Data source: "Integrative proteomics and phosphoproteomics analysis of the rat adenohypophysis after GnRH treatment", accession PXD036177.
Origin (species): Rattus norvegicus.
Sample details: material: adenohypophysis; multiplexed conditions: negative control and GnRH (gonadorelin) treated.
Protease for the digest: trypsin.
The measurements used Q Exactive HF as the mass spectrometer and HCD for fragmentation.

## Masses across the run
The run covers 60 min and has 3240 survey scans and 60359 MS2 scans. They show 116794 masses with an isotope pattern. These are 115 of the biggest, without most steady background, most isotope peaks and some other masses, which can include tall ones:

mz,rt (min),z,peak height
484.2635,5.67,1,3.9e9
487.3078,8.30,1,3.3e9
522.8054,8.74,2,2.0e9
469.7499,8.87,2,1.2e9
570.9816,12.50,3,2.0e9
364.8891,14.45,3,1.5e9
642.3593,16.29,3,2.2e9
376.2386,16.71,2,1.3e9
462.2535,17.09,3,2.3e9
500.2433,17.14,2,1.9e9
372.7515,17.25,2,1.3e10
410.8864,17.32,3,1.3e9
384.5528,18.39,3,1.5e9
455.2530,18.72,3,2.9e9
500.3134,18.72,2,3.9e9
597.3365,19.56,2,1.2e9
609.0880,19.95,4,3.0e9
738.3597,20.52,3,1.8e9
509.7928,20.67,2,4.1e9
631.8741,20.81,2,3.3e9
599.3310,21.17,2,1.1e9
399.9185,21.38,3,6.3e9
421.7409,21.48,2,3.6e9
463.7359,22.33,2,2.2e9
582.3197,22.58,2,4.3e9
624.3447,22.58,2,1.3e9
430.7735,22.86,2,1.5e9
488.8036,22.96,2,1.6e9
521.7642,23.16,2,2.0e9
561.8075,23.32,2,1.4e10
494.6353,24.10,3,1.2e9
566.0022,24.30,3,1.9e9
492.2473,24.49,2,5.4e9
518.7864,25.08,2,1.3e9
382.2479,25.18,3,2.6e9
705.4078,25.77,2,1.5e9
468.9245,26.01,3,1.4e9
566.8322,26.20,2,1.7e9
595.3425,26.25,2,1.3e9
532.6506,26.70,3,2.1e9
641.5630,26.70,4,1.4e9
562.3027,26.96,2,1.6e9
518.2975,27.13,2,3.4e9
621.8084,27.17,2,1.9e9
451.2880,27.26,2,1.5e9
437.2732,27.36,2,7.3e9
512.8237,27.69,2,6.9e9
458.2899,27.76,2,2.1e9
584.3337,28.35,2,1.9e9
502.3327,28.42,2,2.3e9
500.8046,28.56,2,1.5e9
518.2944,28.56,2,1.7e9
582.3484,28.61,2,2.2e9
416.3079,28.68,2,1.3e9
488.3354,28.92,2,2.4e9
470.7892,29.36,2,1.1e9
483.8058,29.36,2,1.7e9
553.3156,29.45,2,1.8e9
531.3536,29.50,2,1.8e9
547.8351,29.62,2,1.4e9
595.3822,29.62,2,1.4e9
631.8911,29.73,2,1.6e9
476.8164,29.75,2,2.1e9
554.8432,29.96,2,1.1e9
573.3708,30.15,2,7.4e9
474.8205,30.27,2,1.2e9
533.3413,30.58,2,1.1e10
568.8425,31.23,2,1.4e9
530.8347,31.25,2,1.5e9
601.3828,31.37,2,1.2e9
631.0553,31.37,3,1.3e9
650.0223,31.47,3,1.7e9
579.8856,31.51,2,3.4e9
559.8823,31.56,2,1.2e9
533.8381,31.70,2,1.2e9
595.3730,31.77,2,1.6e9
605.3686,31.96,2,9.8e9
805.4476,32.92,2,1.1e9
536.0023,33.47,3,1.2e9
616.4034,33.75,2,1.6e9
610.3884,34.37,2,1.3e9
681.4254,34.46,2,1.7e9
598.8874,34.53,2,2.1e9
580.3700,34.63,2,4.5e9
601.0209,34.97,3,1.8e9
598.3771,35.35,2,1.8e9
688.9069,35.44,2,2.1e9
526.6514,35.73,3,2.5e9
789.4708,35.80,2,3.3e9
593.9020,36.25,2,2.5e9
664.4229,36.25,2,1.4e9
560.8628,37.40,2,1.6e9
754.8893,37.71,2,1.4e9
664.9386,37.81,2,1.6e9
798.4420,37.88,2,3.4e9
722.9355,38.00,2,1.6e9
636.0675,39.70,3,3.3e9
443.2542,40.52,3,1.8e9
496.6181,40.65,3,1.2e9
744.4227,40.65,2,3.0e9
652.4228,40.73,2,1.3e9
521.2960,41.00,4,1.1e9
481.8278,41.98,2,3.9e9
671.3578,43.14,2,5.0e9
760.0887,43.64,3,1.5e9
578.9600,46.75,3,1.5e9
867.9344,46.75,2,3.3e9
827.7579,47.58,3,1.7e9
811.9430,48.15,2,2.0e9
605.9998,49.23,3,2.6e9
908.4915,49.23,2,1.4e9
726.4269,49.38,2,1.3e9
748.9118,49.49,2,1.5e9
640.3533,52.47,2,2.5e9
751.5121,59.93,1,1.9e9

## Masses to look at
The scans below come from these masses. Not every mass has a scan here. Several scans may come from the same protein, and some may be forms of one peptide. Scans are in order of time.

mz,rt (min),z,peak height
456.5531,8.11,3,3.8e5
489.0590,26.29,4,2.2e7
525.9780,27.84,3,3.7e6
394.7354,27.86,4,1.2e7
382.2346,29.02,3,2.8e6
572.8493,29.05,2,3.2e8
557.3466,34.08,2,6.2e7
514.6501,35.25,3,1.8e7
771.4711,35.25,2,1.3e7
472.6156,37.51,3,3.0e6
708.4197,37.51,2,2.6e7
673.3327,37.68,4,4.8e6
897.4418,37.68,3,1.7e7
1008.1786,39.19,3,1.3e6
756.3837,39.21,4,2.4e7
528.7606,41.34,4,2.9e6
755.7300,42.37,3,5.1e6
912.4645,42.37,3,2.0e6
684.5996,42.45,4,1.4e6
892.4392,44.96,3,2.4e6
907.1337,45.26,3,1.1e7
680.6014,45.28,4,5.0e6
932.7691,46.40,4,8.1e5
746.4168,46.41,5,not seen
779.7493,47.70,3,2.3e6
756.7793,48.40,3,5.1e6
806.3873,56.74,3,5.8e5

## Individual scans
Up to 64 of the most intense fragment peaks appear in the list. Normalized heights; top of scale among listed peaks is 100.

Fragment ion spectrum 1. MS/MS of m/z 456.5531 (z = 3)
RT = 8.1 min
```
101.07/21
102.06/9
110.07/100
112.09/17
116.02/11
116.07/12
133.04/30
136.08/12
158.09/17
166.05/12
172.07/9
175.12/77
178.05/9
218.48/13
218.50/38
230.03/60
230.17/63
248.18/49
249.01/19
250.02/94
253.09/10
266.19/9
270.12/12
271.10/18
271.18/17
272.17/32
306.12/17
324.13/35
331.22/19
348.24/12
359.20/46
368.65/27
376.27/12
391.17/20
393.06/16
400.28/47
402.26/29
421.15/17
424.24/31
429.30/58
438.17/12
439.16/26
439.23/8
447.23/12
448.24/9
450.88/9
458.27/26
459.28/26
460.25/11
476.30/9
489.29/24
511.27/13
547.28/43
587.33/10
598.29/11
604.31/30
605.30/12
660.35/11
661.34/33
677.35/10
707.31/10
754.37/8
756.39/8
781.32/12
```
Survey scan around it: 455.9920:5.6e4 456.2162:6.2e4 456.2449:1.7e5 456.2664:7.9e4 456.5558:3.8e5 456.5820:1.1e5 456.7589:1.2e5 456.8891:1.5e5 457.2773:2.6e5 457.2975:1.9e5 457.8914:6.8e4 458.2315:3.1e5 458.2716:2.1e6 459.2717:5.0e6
Sequence: (+229.16)-TASDGC(+57.02)STPSR [firm]
Peak labels:
175.12: y1
359.20: y3
460.25: y4
547.28: y5
707.31: y6
331.22: b1
402.26: b2
489.29: b3
604.31: b4
661.34: b5
158.09: y1-NH3
450.88: precursor-NH3³⁺
112.09: R-NH3 immonium
133.04: C(cam) immonium
230.17: cleaved tag

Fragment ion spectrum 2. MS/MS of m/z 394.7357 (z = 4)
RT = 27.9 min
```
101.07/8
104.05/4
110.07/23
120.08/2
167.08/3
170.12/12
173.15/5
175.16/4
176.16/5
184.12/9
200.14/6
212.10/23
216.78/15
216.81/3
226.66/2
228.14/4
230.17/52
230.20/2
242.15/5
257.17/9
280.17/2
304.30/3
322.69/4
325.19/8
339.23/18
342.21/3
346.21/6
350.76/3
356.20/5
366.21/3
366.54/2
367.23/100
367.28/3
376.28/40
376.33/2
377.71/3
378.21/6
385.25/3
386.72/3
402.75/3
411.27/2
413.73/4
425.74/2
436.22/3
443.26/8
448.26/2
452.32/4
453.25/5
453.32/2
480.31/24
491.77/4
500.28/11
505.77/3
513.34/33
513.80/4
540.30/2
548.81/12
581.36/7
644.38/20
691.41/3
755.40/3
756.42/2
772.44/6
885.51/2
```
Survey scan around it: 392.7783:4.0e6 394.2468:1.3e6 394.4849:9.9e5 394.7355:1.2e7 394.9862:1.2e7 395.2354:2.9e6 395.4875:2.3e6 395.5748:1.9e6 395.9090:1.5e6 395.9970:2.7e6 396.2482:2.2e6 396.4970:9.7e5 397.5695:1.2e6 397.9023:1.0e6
Sequence: (+229.16)-HLPNLQMHK(+229.16) [firm]
Peak labels:
376.28: y1
513.34: y2
257.17: y2²⁺
644.38: y3
322.69: y3²⁺
772.44: y4
386.72: y4²⁺
885.51: y5
443.26: y5²⁺
500.28: y6²⁺
548.81: y7²⁺
366.21: y7³⁺
367.23: b1
184.12: b1²⁺
480.31: b2
691.41: b4
346.21: b4²⁺
402.75: b5²⁺
755.40: y4-NH3
378.21: y4-NH3²⁺
491.77: y6-NH3²⁺
540.30: y7-NH3²⁺
339.23: a1
452.32: a2
200.14: int. NL-CO
212.10: int. PN
228.14: int. NL
242.15: int. LQ
325.19: int. LPN
356.20: int. NLQ
453.25: int. PNLQ
101.07: Q immonium
104.05: M immonium
110.07: H immonium
230.17: cleaved tag

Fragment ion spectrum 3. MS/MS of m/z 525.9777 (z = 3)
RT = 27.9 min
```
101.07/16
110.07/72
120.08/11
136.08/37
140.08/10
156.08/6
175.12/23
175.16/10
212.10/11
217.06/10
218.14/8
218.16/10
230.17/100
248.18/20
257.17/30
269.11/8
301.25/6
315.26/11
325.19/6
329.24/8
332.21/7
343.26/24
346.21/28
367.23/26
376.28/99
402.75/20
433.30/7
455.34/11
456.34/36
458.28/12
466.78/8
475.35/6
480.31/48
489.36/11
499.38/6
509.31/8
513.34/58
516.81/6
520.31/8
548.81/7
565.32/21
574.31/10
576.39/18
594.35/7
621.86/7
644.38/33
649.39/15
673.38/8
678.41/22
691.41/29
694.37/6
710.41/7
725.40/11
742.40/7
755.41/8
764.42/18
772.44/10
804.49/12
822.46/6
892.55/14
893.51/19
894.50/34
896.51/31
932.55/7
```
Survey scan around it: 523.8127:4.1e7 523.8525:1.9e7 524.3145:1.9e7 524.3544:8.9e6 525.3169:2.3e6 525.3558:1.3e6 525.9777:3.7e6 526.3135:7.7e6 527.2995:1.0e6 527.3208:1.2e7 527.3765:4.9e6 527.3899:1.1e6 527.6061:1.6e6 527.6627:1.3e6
The same neutral mass as scan 2, in a different charge state and at about the same time. Shared peaks include that scan's b4, b4²⁺, b5²⁺, y1, y2, y2²⁺, y3 and y7²⁺.
Sequence: (+229.16)-HLPNLQMHK(+229.16) [firm]
Peak labels:
376.28: y1
513.34: y2
257.17: y2²⁺
644.38: y3
548.81: y7²⁺
367.23: b1
480.31: b2
691.41: b4
346.21: b4²⁺
804.49: b5
402.75: b5²⁺
932.55: b6
466.78: b6²⁺
755.41: y4-NH3
520.31: precursor-NH3³⁺
212.10: int. PN
101.07: Q immonium
110.07: H immonium
230.17: cleaved tag

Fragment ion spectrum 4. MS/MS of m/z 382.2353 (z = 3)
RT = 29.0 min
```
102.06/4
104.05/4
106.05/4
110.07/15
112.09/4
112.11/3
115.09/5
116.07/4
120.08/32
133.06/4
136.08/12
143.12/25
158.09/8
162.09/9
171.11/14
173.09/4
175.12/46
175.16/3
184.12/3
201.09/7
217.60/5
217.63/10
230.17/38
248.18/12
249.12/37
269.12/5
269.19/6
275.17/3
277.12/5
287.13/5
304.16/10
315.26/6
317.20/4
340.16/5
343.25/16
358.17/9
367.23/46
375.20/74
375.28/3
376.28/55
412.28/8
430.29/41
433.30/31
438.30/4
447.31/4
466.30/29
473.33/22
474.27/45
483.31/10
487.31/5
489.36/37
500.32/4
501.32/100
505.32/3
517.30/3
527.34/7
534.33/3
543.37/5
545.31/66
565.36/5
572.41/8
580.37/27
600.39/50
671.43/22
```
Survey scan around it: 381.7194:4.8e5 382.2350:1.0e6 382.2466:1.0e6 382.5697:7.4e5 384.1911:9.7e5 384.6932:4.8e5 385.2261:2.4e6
Sequence: (+229.16)-ISAVAVAER [firm]
Peak labels:
175.12: y1
304.16: y2
375.20: y3
474.27: y4
545.31: y5
343.25: b1
430.29: b2
501.32: b3
600.39: b4
671.43: b5
158.09: y1-NH3
287.13: y2-NH3
358.17: y3-NH3
412.28: b2-H2O
483.31: b3-H2O
315.26: a1
473.33: a3
143.12: int. AV-CO
171.11: int. AV
173.09: int. AE-CO
201.09: int. AE
102.06: E immonium
112.09: R-NH3 immonium
230.17: cleaved tag

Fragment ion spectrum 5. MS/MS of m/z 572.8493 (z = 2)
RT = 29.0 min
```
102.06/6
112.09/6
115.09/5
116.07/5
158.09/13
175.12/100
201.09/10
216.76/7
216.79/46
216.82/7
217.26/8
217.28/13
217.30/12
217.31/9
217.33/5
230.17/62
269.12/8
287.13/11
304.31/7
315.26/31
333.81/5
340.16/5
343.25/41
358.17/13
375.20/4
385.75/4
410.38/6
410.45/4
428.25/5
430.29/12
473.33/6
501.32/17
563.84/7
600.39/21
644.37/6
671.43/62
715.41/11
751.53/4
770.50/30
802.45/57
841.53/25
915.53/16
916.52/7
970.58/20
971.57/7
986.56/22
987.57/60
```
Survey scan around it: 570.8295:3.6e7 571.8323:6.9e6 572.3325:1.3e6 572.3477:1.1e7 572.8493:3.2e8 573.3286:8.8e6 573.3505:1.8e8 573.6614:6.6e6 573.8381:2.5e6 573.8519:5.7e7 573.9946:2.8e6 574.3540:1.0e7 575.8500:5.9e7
Same neutral mass as scan 4, at another charge and at about the same time. Recurring here: that scan's b1, b2, b3, b4, b5, y1 and y3.
Sequence: (+229.16)-ISAVAVAER [firm]
Peak labels:
175.12: y1
375.20: y3
644.37: y6
715.41: y7
802.45: y8
343.25: b1
430.29: b2
501.32: b3
600.39: b4
671.43: b5
770.50: b6
841.53: b7
970.58: b8
158.09: y1-NH3
287.13: y2-NH3
358.17: y3-NH3
315.26: a1
473.33: a3
563.84: precursor-H2O²⁺
201.09: int. AE
102.06: E immonium
112.09: R-NH3 immonium
230.17: cleaved tag

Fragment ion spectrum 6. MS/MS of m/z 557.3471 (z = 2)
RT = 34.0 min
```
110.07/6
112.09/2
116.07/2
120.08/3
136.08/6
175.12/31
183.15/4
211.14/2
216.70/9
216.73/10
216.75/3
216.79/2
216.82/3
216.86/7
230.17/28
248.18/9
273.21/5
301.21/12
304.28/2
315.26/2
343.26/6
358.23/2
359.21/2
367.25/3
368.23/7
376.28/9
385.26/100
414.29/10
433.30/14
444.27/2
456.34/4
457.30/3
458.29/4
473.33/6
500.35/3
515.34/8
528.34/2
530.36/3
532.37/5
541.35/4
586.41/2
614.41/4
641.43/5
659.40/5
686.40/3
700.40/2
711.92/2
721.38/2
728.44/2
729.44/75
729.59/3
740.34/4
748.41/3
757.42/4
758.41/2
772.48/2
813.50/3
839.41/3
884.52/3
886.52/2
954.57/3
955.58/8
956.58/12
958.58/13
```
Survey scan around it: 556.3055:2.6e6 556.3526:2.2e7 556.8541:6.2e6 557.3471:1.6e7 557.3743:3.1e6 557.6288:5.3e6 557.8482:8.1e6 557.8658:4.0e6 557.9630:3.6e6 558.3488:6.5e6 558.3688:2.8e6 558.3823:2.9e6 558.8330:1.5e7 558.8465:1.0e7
Sequence: (+229.16)-AITVDPIR [firm]
Peak labels:
175.12: y1
385.26: y3
700.40: y6
301.21: b1
414.29: b2
515.34: b3
614.41: b4
729.44: b5
367.25: y3-H2O
368.23: y3-NH3
273.21: a1
586.41: a4
183.15: int. PI-CO
211.14: int. PI
112.09: R-NH3 immonium
230.17: cleaved tag

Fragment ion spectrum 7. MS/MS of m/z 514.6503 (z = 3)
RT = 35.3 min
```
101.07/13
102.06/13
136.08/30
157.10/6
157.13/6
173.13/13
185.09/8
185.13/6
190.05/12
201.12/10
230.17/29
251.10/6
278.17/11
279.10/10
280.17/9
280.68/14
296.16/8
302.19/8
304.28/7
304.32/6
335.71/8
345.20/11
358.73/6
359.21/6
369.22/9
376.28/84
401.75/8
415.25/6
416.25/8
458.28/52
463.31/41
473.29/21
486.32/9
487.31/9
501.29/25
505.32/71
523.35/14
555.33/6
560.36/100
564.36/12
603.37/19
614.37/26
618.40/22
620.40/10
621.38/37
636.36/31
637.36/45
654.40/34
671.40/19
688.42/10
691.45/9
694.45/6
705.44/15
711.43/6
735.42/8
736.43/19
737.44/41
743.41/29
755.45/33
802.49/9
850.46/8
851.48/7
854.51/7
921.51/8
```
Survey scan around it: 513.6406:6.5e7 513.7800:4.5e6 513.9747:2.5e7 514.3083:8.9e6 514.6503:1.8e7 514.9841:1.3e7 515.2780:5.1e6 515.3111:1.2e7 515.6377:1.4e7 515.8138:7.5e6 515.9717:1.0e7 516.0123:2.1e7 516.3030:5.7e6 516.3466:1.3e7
Sequence: (+229.16)-DIPVTVQPSK(+229.16) [firm]
Peak labels:
376.28: y1
463.31: y2
560.36: y3
280.68: y3²⁺
688.42: y4
345.20: b1
458.28: b2
555.33: b3
654.40: b4
755.45: b5
854.51: b6
671.40: y4-NH3
335.71: y4-H2O²⁺
737.44: b5-H2O
101.07: Q immonium
230.17: cleaved tag

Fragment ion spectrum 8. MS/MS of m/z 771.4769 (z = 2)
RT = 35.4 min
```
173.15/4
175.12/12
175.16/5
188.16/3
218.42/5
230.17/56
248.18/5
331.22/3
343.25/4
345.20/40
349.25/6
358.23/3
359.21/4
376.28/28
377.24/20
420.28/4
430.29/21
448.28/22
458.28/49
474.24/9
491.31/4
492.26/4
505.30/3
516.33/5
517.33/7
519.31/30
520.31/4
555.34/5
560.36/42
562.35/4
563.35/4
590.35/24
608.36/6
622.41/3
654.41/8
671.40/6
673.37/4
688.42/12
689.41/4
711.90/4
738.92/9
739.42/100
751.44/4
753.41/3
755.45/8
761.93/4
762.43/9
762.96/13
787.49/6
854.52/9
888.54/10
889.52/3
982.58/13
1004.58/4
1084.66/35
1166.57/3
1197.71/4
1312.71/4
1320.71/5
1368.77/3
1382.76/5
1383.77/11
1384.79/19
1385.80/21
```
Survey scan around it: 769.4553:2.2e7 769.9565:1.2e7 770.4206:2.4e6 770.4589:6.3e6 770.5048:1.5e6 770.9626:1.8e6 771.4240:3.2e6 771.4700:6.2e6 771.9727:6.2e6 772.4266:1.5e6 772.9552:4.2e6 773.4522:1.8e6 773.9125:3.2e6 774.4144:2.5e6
The same neutral mass as scan 7, in a different charge state and at about the same time. Recurring here: that scan's b2, b3, b4, b5, b6, y1, y3 and y4.
Sequence: (+229.16)-DIPVTVQPSK(+229.16) [good]
Peak labels:
376.28: y1
560.36: y3
688.42: y4
787.49: y5
888.54: y6
1084.66: y8
345.20: b1
458.28: b2
555.34: b3
654.41: b4
755.45: b5
854.52: b6
982.58: b7
671.40: y4-NH3
430.29: a2
762.96: precursor-NH3²⁺
230.17: cleaved tag

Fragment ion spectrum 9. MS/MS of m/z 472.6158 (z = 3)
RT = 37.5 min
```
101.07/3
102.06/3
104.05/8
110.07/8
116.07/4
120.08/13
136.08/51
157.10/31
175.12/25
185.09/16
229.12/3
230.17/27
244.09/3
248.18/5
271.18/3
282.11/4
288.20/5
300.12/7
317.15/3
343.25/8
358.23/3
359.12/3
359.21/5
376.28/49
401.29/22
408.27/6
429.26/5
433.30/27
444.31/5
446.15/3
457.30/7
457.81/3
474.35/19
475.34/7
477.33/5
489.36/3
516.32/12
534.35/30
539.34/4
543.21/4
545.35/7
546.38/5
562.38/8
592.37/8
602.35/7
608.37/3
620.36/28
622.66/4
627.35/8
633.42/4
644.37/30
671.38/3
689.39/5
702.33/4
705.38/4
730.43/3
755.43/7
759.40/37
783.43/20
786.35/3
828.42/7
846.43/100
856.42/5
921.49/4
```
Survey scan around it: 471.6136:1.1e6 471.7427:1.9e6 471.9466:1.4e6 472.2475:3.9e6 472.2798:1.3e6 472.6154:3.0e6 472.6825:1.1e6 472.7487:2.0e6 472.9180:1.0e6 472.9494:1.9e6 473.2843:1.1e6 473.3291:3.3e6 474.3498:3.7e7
Sequence: (+229.16)-LGGYYVTGK(+229.16) [firm]
Peak labels:
376.28: y1
433.30: y2
534.35: y3
633.42: y4
343.25: b1
457.30: b3
620.36: b4
783.43: b5
602.35: b4-H2O
592.37: a4
755.43: a5
136.08: Y immonium
230.17: cleaved tag

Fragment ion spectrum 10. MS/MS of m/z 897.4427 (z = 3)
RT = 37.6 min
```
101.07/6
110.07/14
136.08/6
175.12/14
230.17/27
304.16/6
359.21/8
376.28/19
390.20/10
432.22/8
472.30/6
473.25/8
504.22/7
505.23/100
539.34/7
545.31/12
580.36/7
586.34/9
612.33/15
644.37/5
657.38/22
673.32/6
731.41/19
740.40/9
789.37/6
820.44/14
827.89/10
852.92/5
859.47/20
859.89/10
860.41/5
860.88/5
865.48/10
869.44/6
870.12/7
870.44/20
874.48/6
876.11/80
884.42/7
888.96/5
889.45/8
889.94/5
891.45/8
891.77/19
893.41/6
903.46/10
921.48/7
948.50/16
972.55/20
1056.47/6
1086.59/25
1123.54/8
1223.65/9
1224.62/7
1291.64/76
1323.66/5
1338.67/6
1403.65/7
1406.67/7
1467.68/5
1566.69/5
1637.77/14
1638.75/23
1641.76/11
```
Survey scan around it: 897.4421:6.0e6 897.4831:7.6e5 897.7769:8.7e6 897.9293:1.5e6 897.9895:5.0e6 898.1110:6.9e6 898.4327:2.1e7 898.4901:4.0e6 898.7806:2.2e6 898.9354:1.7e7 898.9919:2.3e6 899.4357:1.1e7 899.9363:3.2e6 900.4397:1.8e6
Sequence: (+229.16)-NELAYQM(+15.99)EQDHNLQSVLQER [firm]
Peak labels:
175.12: y1
304.16: y2
432.22: y3
545.31: y4
644.37: y5
731.41: y6
859.47: y7
972.55: y8
1086.59: y9
1223.65: y10
612.33: y10²⁺
1338.67: y11
473.25: b2
586.34: b3
657.38: b4
820.44: b5
948.50: b6
1467.68: b10
859.89: b12²⁺
876.11: precursor-CH4SO³⁺
891.45: precursor-H2O³⁺
891.77: precursor-NH3³⁺
101.07: Q immonium
110.07: H immonium
136.08: Y immonium
230.17: cleaved tag
Probably co-isolated: (+229.16)-C(+57.02)DPAGYYC(+57.02)GFK(+229.16), charge 2, m/z 898.43; its peaks: y1 376.28, b2 505.23, y3 580.36, b4 673.32, y4 740.40, b6 893.41, y5 903.46, b7 1056.47, y7 1123.54, y9 1291.64, y10 1406.67

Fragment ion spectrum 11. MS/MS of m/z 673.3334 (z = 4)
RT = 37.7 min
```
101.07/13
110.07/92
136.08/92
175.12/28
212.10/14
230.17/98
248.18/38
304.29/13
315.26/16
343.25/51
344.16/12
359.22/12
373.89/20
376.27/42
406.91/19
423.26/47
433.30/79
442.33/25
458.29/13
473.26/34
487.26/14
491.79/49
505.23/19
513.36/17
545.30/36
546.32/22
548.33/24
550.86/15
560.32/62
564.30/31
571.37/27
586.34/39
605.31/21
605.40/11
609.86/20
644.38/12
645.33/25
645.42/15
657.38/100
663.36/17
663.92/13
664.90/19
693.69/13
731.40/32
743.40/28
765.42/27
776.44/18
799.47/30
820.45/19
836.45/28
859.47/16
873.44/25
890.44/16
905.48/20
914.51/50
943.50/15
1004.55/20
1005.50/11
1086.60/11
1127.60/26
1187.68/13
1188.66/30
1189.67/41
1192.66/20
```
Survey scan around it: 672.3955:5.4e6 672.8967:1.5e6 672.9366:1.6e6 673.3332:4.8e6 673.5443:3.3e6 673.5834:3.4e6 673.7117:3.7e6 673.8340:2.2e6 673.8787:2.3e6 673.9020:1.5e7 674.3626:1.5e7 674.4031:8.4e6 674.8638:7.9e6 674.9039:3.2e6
Same neutral mass as scan 10, at another charge and at about the same time. The peaks in common include that scan's b4, b5, y1, y4, y5, y6, y7 and y9.
Sequence: (+229.16)-NELAYQM(+15.99)EQDHNLQSVLQER [firm]
Peak labels:
175.12: y1
545.30: y4
644.38: y5
731.40: y6
859.47: y7
1086.60: y9
473.26: b2
586.34: b3
657.38: b4
820.45: b5
101.07: Q immonium
110.07: H immonium
136.08: Y immonium
230.17: cleaved tag

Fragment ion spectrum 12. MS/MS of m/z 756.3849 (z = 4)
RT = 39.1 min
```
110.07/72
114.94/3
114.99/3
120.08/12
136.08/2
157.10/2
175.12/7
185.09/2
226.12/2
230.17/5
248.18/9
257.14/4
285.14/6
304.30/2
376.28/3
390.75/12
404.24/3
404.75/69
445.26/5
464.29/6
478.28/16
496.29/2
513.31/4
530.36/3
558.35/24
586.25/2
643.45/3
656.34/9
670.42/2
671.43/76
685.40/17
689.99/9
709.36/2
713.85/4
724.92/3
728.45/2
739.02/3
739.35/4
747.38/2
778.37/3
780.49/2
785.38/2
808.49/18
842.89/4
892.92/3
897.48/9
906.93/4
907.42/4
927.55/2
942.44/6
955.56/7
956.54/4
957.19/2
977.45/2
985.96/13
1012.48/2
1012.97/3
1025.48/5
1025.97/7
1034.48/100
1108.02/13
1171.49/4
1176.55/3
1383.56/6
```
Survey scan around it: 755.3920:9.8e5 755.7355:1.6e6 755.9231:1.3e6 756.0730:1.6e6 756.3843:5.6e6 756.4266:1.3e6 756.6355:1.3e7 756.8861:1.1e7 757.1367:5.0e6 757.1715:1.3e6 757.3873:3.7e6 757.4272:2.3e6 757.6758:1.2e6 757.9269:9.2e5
Sequence: (+229.16)-TNLLHFPSAQEEDREEPDATPQLR [firm]
Peak labels:
175.12: y1
513.31: y4
685.40: y6
897.48: y8
656.34: y11²⁺
713.85: y12²⁺
778.37: y13²⁺
842.89: y14²⁺
906.93: y15²⁺
942.44: y16²⁺
985.96: y17²⁺
1034.48: y18²⁺
689.99: y18³⁺
1108.02: y19²⁺
739.02: y19³⁺
1176.55: y20²⁺
445.26: b2
558.35: b3
671.43: b4
808.49: b5
404.75: b5²⁺
955.56: b6
478.28: b6²⁺
709.36: b16³⁺
496.29: y4-NH3
977.45: y17-NH3²⁺
1025.48: y18-H2O²⁺
1025.97: y18-NH3²⁺
530.36: a3
780.49: a5
157.10: int. PS-CO
185.09: int. PS
226.12: int. PQ
257.14: int. HF-CO
285.14: int. HF
110.07: H immonium
120.08: F immonium
230.17: cleaved tag

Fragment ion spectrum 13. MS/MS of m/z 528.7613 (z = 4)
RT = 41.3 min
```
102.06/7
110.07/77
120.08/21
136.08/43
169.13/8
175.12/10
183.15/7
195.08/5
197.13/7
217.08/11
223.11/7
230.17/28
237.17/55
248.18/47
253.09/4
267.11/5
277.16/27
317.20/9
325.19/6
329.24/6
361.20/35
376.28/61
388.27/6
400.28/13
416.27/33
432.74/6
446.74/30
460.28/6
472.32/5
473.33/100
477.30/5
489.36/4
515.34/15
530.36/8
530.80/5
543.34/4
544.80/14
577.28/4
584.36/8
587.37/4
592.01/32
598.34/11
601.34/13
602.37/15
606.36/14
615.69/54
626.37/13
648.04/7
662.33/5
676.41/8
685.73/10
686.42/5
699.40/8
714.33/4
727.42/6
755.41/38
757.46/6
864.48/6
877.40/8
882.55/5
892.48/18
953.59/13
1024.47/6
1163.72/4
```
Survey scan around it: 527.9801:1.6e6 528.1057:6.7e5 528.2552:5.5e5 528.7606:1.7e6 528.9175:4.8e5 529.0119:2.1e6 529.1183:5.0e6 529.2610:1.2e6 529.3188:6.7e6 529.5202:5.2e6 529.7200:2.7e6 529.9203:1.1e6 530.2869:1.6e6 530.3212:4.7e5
Sequence: (+229.16)-SVVSYADHFYHTDWR [firm]
Peak labels:
175.12: y1
361.20: y2
577.28: y4
714.33: y5
877.40: y6
1024.47: y7
317.20: b1
416.27: b2
515.34: b3
602.37: b4
584.36: b4-H2O
388.27: a2
110.07: H immonium
120.08: F immonium
136.08: Y immonium
230.17: cleaved tag

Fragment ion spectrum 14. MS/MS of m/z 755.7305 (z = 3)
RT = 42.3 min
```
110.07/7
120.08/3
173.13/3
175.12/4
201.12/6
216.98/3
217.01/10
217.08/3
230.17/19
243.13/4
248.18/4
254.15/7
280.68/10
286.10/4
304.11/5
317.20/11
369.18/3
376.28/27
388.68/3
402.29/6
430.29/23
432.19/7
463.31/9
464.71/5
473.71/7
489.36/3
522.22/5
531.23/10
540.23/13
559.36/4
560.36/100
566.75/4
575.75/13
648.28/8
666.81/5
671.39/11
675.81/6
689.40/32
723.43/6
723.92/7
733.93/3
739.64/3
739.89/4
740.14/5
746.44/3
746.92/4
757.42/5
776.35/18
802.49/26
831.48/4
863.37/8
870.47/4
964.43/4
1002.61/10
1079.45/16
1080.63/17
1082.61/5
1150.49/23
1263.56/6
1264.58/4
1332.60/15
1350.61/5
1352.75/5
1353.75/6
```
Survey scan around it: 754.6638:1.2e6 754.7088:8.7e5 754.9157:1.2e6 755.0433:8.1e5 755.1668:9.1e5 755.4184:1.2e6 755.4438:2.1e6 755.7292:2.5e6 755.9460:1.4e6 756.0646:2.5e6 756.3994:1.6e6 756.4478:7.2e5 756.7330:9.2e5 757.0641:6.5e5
Sequence: (+229.16)-C(+57.02)EEQSTDAISIIEPSK(+229.16) [firm]
Peak labels:
376.28: y1
463.31: y2
560.36: y3
280.68: y3²⁺
689.40: y4
802.49: y5
1002.61: y7
648.28: b3
776.35: b4
863.37: b5
964.43: b6
1079.45: b7
1150.49: b8
1263.56: b9
1350.61: b10
671.39: y4-H2O
1332.60: b10-H2O
173.13: int. IS-CO
201.12: int. IS
217.08: int. TD
243.13: int. IE
286.10: int. STD-H2O
304.11: int. STD
230.17: cleaved tag

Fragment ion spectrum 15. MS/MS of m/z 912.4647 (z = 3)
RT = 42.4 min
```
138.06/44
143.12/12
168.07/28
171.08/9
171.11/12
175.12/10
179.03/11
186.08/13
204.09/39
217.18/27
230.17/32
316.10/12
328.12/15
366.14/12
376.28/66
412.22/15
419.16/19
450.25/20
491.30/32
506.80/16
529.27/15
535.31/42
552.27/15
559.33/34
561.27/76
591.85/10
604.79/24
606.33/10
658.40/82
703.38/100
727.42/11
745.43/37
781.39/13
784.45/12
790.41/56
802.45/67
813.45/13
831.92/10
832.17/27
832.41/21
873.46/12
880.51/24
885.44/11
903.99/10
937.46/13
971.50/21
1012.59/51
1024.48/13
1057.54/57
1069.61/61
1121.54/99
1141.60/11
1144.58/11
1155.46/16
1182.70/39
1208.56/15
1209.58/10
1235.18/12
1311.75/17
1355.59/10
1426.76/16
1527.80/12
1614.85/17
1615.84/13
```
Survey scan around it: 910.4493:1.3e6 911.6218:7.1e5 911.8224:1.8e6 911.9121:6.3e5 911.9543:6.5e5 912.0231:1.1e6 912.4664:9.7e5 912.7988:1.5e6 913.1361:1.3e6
Sequence: (+229.16)-ETVVSGPLGIEDTSPSM(+15.99)SPDDK(+229.16) [firm]
Peak labels:
376.28: y1
491.30: y2
606.33: y3
703.38: y4
790.41: y5
937.46: y6
1024.48: y7
1121.54: y8
561.27: y8²⁺
1208.56: y9
604.79: y9²⁺
559.33: b3
658.40: b4
745.43: b5
802.45: b6
1012.59: b8
1069.61: b9
1182.70: b10
1311.75: b11
1426.76: b12
1527.80: b13
1614.85: b14
1057.54: y8-CH4SO
529.27: y8-CH4SO²⁺
552.27: y8-H2O²⁺
727.42: b5-H2O
784.45: b6-H2O
143.12: int. LG-CO
171.11: int. LG
328.12: int. PDD
419.16: int. SPSM(+15.99)
230.17: cleaved tag

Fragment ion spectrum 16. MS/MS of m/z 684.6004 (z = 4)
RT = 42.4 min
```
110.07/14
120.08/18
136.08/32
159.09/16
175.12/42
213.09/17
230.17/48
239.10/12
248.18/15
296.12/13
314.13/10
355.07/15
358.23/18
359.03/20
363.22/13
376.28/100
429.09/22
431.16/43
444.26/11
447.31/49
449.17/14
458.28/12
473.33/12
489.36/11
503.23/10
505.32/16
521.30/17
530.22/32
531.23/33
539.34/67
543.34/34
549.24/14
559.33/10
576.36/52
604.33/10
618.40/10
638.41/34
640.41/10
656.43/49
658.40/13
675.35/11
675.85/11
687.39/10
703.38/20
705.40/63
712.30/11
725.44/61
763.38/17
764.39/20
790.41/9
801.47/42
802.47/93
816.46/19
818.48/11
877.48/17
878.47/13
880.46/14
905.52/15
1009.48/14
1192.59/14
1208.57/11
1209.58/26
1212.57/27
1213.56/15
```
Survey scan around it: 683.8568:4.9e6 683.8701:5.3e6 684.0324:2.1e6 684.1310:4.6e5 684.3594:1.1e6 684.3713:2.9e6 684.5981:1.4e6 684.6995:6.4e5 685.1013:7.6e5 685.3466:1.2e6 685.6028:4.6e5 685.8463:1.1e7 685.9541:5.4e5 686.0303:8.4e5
The same neutral mass as scan 15, in a different charge state and at about the same time. Recurring here: scan 15's b3, b4, y1, y4, y5 and y9.
Sequence: (+229.16)-ETVVSGPLGIEDTSPSM(+15.99)SPDDK(+229.16) [good]
Peak labels:
376.28: y1
703.38: y4
790.41: y5
1208.57: y9
559.33: b3
658.40: b4
230.17: cleaved tag

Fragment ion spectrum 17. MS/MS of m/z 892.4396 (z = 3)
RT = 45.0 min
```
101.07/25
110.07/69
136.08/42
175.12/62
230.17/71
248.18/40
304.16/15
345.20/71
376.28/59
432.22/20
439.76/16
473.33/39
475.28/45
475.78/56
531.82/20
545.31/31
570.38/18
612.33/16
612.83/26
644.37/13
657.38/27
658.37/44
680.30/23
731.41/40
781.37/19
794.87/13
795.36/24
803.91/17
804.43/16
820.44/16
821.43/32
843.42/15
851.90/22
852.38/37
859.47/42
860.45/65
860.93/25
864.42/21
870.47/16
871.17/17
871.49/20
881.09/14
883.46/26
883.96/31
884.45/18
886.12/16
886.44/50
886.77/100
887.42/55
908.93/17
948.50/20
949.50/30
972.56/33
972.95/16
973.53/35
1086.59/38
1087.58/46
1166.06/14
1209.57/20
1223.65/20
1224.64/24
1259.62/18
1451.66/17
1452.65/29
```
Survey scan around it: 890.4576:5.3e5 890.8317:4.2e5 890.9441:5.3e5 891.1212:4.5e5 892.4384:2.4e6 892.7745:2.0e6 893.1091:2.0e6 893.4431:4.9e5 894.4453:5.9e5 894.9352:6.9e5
Compared with scan 11, this peptide measures about 15.01 Da lighter. Shared peaks include scan 11's y1, y4, y5, y6, y7 and y9.
Sequence: (+229.16)-N(+0.98)ELAYQMEQDHNLQSVLQER [firm]
Peak labels:
175.12: y1
304.16: y2
432.22: y3
545.31: y4
644.37: y5
731.41: y6
859.47: y7
972.56: y8
1086.59: y9
1223.65: y10
612.33: y10²⁺
1166.06: y19²⁺
345.20: b1
658.37: b4
821.43: b5
949.50: b6
1209.57: b8
1452.65: b10
795.36: b11²⁺
852.38: b12²⁺
908.93: b13²⁺
972.95: b14²⁺
886.44: precursor-H2O³⁺
886.77: precursor-NH3³⁺
101.07: Q immonium
110.07: H immonium
136.08: Y immonium
230.17: cleaved tag

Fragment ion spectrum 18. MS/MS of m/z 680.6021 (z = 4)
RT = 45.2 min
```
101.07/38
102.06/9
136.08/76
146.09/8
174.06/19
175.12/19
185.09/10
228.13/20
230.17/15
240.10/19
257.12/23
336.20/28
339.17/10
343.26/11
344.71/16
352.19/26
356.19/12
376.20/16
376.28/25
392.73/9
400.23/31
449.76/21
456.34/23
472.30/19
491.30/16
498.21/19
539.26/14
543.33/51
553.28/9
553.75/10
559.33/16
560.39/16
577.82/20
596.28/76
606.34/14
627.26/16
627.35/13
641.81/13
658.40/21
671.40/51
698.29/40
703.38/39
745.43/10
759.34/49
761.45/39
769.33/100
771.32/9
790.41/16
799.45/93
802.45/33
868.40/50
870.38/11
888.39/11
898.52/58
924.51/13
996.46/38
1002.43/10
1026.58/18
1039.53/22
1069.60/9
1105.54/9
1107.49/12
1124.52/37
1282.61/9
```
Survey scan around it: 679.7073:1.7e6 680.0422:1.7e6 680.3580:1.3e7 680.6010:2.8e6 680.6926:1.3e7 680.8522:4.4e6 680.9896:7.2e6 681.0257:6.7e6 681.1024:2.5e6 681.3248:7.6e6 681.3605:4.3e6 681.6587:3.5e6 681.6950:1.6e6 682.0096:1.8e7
Relative to scan 15, the neutral mass is about 15.99 Da lighter. Recurring here: that scan's b5, b6, b9, y1, y2, y3, y4 and y5. Shifted by that mass, divided by the ion's charge: that scan's y8 to 1105.54, y8²⁺ to 553.28.
Sequence: (+229.16)-ETVVSGPLGIEDTSPSMSPDDK(+229.16) [firm]
Peak labels:
376.28: y1
491.30: y2
606.34: y3
703.38: y4
352.19: y4²⁺
790.41: y5
1105.54: y8
553.28: y8²⁺
559.33: b3
658.40: b4
745.43: b5
802.45: b6
1069.60: b9
102.06: E immonium
230.17: cleaved tag

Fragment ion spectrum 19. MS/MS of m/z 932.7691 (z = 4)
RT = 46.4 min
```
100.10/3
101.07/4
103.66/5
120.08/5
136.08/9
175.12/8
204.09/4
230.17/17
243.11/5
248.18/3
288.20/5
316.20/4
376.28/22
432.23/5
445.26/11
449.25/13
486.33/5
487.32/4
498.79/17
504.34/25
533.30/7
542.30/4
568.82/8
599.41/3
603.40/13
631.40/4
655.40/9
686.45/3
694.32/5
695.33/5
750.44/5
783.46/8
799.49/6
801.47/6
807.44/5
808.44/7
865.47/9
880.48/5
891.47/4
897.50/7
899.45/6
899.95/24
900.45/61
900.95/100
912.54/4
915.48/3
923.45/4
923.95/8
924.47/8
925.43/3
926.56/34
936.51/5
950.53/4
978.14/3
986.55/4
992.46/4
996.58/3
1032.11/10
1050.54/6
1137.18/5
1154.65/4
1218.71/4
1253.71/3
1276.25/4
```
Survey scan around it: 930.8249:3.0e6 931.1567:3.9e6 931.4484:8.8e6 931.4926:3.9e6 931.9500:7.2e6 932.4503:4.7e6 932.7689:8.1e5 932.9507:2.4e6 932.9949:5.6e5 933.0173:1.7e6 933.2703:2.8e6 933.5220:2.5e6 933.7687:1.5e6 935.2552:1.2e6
Sequence: (+229.16)-SQPLQNVSAVLQK(+229.16)PNPLYNQNADM(+15.99)VQK(+229.16) [firm]
Peak labels:
376.28: y1
504.34: y2
603.40: y3
750.44: y4
865.47: y5
936.51: y6
1050.54: y7
445.26: b2
655.40: b4
783.46: b5
897.50: b6
996.58: b7
1154.65: b9
1253.71: b10
926.56: b13²⁺
1032.11: b15²⁺
1137.18: b17²⁺
1218.71: b18²⁺
486.33: y2-H2O
487.32: y2-NH3
686.45: y4-CH4SO
801.47: y5-CH4SO
986.55: y7-CH4SO
880.48: b6-NH3
599.41: int. LQK(+229.16)
101.07: Q immonium
136.08: Y immonium
230.17: cleaved tag

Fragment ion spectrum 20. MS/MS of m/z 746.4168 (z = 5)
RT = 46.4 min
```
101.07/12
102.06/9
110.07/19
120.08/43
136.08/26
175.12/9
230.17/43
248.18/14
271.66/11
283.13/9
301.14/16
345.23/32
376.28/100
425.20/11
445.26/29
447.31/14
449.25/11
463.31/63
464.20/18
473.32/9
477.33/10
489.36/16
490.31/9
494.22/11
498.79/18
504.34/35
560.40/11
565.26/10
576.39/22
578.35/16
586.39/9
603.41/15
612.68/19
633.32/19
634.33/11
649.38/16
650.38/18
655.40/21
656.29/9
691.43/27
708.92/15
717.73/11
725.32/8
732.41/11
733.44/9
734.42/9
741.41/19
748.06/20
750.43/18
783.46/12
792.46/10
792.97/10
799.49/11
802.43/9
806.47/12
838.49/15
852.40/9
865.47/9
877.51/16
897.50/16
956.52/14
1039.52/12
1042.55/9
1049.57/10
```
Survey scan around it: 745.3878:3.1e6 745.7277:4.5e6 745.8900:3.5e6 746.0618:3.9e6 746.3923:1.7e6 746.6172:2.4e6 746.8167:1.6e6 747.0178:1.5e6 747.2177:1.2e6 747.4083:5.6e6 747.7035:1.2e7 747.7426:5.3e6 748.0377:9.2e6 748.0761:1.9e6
Same neutral mass as scan 19, in a different charge state and at about the same time. Recurring here: that scan's b4, b5, b6, y1, y2, y3, y4 and y5.
Sequence: (+229.16)-SQPLQNVSAVLQK(+229.16)PNPLYNQNADM(+15.99)VQK(+229.16) [good]
Peak labels:
376.28: y1
504.34: y2
603.41: y3
750.43: y4
865.47: y5
445.26: b2
655.40: b4
783.46: b5
897.50: b6
586.39: y3-NH3
101.07: Q immonium
136.08: Y immonium
230.17: cleaved tag

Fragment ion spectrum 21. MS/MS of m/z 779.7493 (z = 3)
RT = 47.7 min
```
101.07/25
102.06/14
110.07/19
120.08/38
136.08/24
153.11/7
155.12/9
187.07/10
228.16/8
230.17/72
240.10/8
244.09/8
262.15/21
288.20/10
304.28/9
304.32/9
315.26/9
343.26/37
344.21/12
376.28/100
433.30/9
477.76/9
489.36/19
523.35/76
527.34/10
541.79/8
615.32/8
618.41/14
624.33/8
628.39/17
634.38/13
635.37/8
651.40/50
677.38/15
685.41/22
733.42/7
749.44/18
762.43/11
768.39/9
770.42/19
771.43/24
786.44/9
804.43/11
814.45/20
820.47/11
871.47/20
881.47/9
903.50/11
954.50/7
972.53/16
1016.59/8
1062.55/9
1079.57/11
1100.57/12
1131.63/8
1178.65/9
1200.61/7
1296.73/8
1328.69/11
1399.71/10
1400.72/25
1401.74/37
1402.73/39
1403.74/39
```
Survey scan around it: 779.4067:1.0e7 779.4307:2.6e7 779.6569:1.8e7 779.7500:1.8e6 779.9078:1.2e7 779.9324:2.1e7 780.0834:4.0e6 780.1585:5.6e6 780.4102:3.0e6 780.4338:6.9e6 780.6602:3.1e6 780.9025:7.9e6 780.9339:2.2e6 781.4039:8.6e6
Sequence: (+229.16)-SEALSSVLDQEEAMEIK(+229.16) [firm]
Peak labels:
376.28: y1
489.36: y2
618.41: y3
749.44: y4
820.47: y5
804.43: b6
903.50: b7
1016.59: b8
1131.63: b9
101.07: Q immonium
102.06: E immonium
230.17: cleaved tag
Probably co-isolated: (+229.16)-LPSTGEGTQFYLFEHVDNAQQFK(+229.16), charge 4, m/z 779.41; its peaks: y2 523.35, b3 527.34, b4 628.39, y3 651.40, b5 685.41, b6 814.45, b7 871.47, b8 972.53, y7 1079.57

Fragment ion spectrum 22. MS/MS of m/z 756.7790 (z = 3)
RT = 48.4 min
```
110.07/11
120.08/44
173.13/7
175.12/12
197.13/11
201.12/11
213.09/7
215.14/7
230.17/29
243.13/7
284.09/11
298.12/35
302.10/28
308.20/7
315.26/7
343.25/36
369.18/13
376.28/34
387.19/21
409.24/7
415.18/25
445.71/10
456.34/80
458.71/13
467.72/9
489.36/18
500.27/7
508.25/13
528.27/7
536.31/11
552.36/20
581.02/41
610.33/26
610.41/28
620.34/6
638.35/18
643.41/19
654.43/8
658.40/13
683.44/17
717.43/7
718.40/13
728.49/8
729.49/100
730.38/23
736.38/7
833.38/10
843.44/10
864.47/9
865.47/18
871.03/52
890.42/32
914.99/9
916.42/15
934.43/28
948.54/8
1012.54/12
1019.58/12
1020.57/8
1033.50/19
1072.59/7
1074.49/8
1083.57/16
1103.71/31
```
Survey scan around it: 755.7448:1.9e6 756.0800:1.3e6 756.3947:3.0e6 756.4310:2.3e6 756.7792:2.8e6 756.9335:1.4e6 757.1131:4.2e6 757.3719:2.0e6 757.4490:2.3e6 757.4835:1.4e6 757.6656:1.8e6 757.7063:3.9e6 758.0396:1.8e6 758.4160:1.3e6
Sequence: EGDIIPPLTGATPPLIGHLK(+229.16) [good]
Peak labels:
376.28: y1
489.36: y2
683.44: y4
1103.71: y8
552.36: y8²⁺
871.03: y15²⁺
302.10: b3
415.18: b4
528.27: b5
658.40: y11-NH3²⁺
284.09: b3-H2O
387.19: a4
500.27: a5
308.20: int. IPP
409.24: int. PPLT
110.07: H immonium
230.17: cleaved tag

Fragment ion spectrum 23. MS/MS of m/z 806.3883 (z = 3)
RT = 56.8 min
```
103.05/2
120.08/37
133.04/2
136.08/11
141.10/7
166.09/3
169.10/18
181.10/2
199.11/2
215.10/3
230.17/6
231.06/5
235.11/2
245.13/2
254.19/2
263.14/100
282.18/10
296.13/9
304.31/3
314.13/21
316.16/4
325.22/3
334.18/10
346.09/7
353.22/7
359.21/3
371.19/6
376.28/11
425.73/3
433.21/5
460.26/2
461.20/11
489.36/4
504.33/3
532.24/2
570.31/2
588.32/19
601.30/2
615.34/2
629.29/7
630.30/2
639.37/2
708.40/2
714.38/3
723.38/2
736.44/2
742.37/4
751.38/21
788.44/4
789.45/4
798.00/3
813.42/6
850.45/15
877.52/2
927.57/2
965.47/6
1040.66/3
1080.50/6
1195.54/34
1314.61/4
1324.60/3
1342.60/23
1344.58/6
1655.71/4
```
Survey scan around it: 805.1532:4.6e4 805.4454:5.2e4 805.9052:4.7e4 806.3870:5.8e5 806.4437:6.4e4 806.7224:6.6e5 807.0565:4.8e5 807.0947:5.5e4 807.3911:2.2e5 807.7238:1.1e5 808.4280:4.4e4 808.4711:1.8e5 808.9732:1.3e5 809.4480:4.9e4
Sequence: (+229.16)-ETQYVDDDFPTDFPAIAPF [firm]
Peak labels:
166.09: y1
263.14: y2
334.18: y3
615.34: y6
359.21: b1
460.26: b2
588.32: b3
751.38: b4
850.45: b5
965.47: b6
1080.50: b7
1195.54: b8
1342.60: b9
1655.71: b12
245.13: y2-H2O
316.16: y3-H2O
570.31: b3-H2O
1324.60: b9-H2O
723.38: a4
1314.61: a9
141.10: int. PA-CO
169.10: int. PA
181.10: int. PT-H2O
199.11: int. PT
215.10: int. VD
231.06: int. DD
282.18: int. PAI
296.13: int. PTD-H2O
314.13: int. PTD
346.09: int. DDD
353.22: int. PAIA
461.20: int. DFPT
629.29: int. PTDFPA
120.08: F immonium
136.08: Y immonium
230.17: cleaved tag

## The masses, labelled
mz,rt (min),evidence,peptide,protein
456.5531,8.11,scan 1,(+229.16)-TASDGC(+57.02)STPSR,Tp53bp1
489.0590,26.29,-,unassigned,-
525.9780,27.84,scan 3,(+229.16)-HLPNLQMHK(+229.16),Tp53bp1
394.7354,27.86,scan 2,(+229.16)-HLPNLQMHK(+229.16),Tp53bp1
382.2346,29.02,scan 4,(+229.16)-ISAVAVAER,Dhx9
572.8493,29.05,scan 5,(+229.16)-ISAVAVAER,Dhx9
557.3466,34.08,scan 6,(+229.16)-AITVDPIR,Nid2
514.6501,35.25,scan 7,(+229.16)-DIPVTVQPSK(+229.16),Tp53bp1
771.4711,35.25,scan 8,(+229.16)-DIPVTVQPSK(+229.16),Tp53bp1
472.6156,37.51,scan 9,(+229.16)-LGGYYVTGK(+229.16),Coa7
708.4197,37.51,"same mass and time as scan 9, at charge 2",(+229.16)-LGGYYVTGK(+229.16),Coa7
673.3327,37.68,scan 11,(+229.16)-NELAYQM(+15.99)EQDHNLQSVLQER,Dhx9
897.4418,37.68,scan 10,(+229.16)-NELAYQM(+15.99)EQDHNLQSVLQER,Dhx9
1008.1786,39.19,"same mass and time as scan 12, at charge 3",(+229.16)-TNLLHFPSAQEEDREEPDATPQLR,Tp53bp1
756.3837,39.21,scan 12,(+229.16)-TNLLHFPSAQEEDREEPDATPQLR,Tp53bp1
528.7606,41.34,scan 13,(+229.16)-SVVSYADHFYHTDWR,Nid2
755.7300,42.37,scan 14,(+229.16)-C(+57.02)EEQSTDAISIIEPSK(+229.16),Tp53bp1
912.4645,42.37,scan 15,(+229.16)-ETVVSGPLGIEDTSPSM(+15.99)SPDDK(+229.16),Tp53bp1
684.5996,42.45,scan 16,(+229.16)-ETVVSGPLGIEDTSPSM(+15.99)SPDDK(+229.16),Tp53bp1
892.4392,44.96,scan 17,(+229.16)-N(+0.98)ELAYQMEQDHNLQSVLQER,Dhx9
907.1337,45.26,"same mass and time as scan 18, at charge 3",(+229.16)-ETVVSGPLGIEDTSPSMSPDDK(+229.16),Tp53bp1
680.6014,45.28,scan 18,(+229.16)-ETVVSGPLGIEDTSPSMSPDDK(+229.16),Tp53bp1
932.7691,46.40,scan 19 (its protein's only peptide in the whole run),(+229.16)-SQPLQNVSAVLQK(+229.16)PNPLYNQNADM(+15.99)VQK(+229.16),"RCG33497, isoform CRA_a (A6HDQ0) (rests on one peptide)"
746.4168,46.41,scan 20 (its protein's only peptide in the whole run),(+229.16)-SQPLQNVSAVLQK(+229.16)PNPLYNQNADM(+15.99)VQK(+229.16),"RCG33497, isoform CRA_a (A6HDQ0) (rests on one peptide)"
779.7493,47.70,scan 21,(+229.16)-SEALSSVLDQEEAMEIK(+229.16),Tp53bp1
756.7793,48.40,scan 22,EGDIIPPLTGATPPLIGHLK(+229.16),Tp53bp1
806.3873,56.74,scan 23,(+229.16)-ETQYVDDDFPTDFPAIAPF,Nid2

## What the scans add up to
- Scans 1, 2, 3, 7, 8, 12, 14, 15, 16, 18, 21 and 22: 8 peptides of TP53-binding protein 1 (Tp53bp1, F1M842). These scans cover residues 51-59, 224-249, 318-328, 636-652, 910-929, 1059-1082 and 1413-1434 of its 1972 residues.
- Scans 4, 5, 10, 11 and 17: 2 peptides of ATP-dependent RNA helicase A (Dhx9, A0A8I6ABZ7). These scans cover residues 369-388 and 451-459 of its 1392 residues.
- Scans 6, 13 and 23: 3 peptides of Nidogen-2 (Nid2, B5DFC9). These scans cover residues 91-109, 1254-1261 and 1341-1355 of its 1396 residues.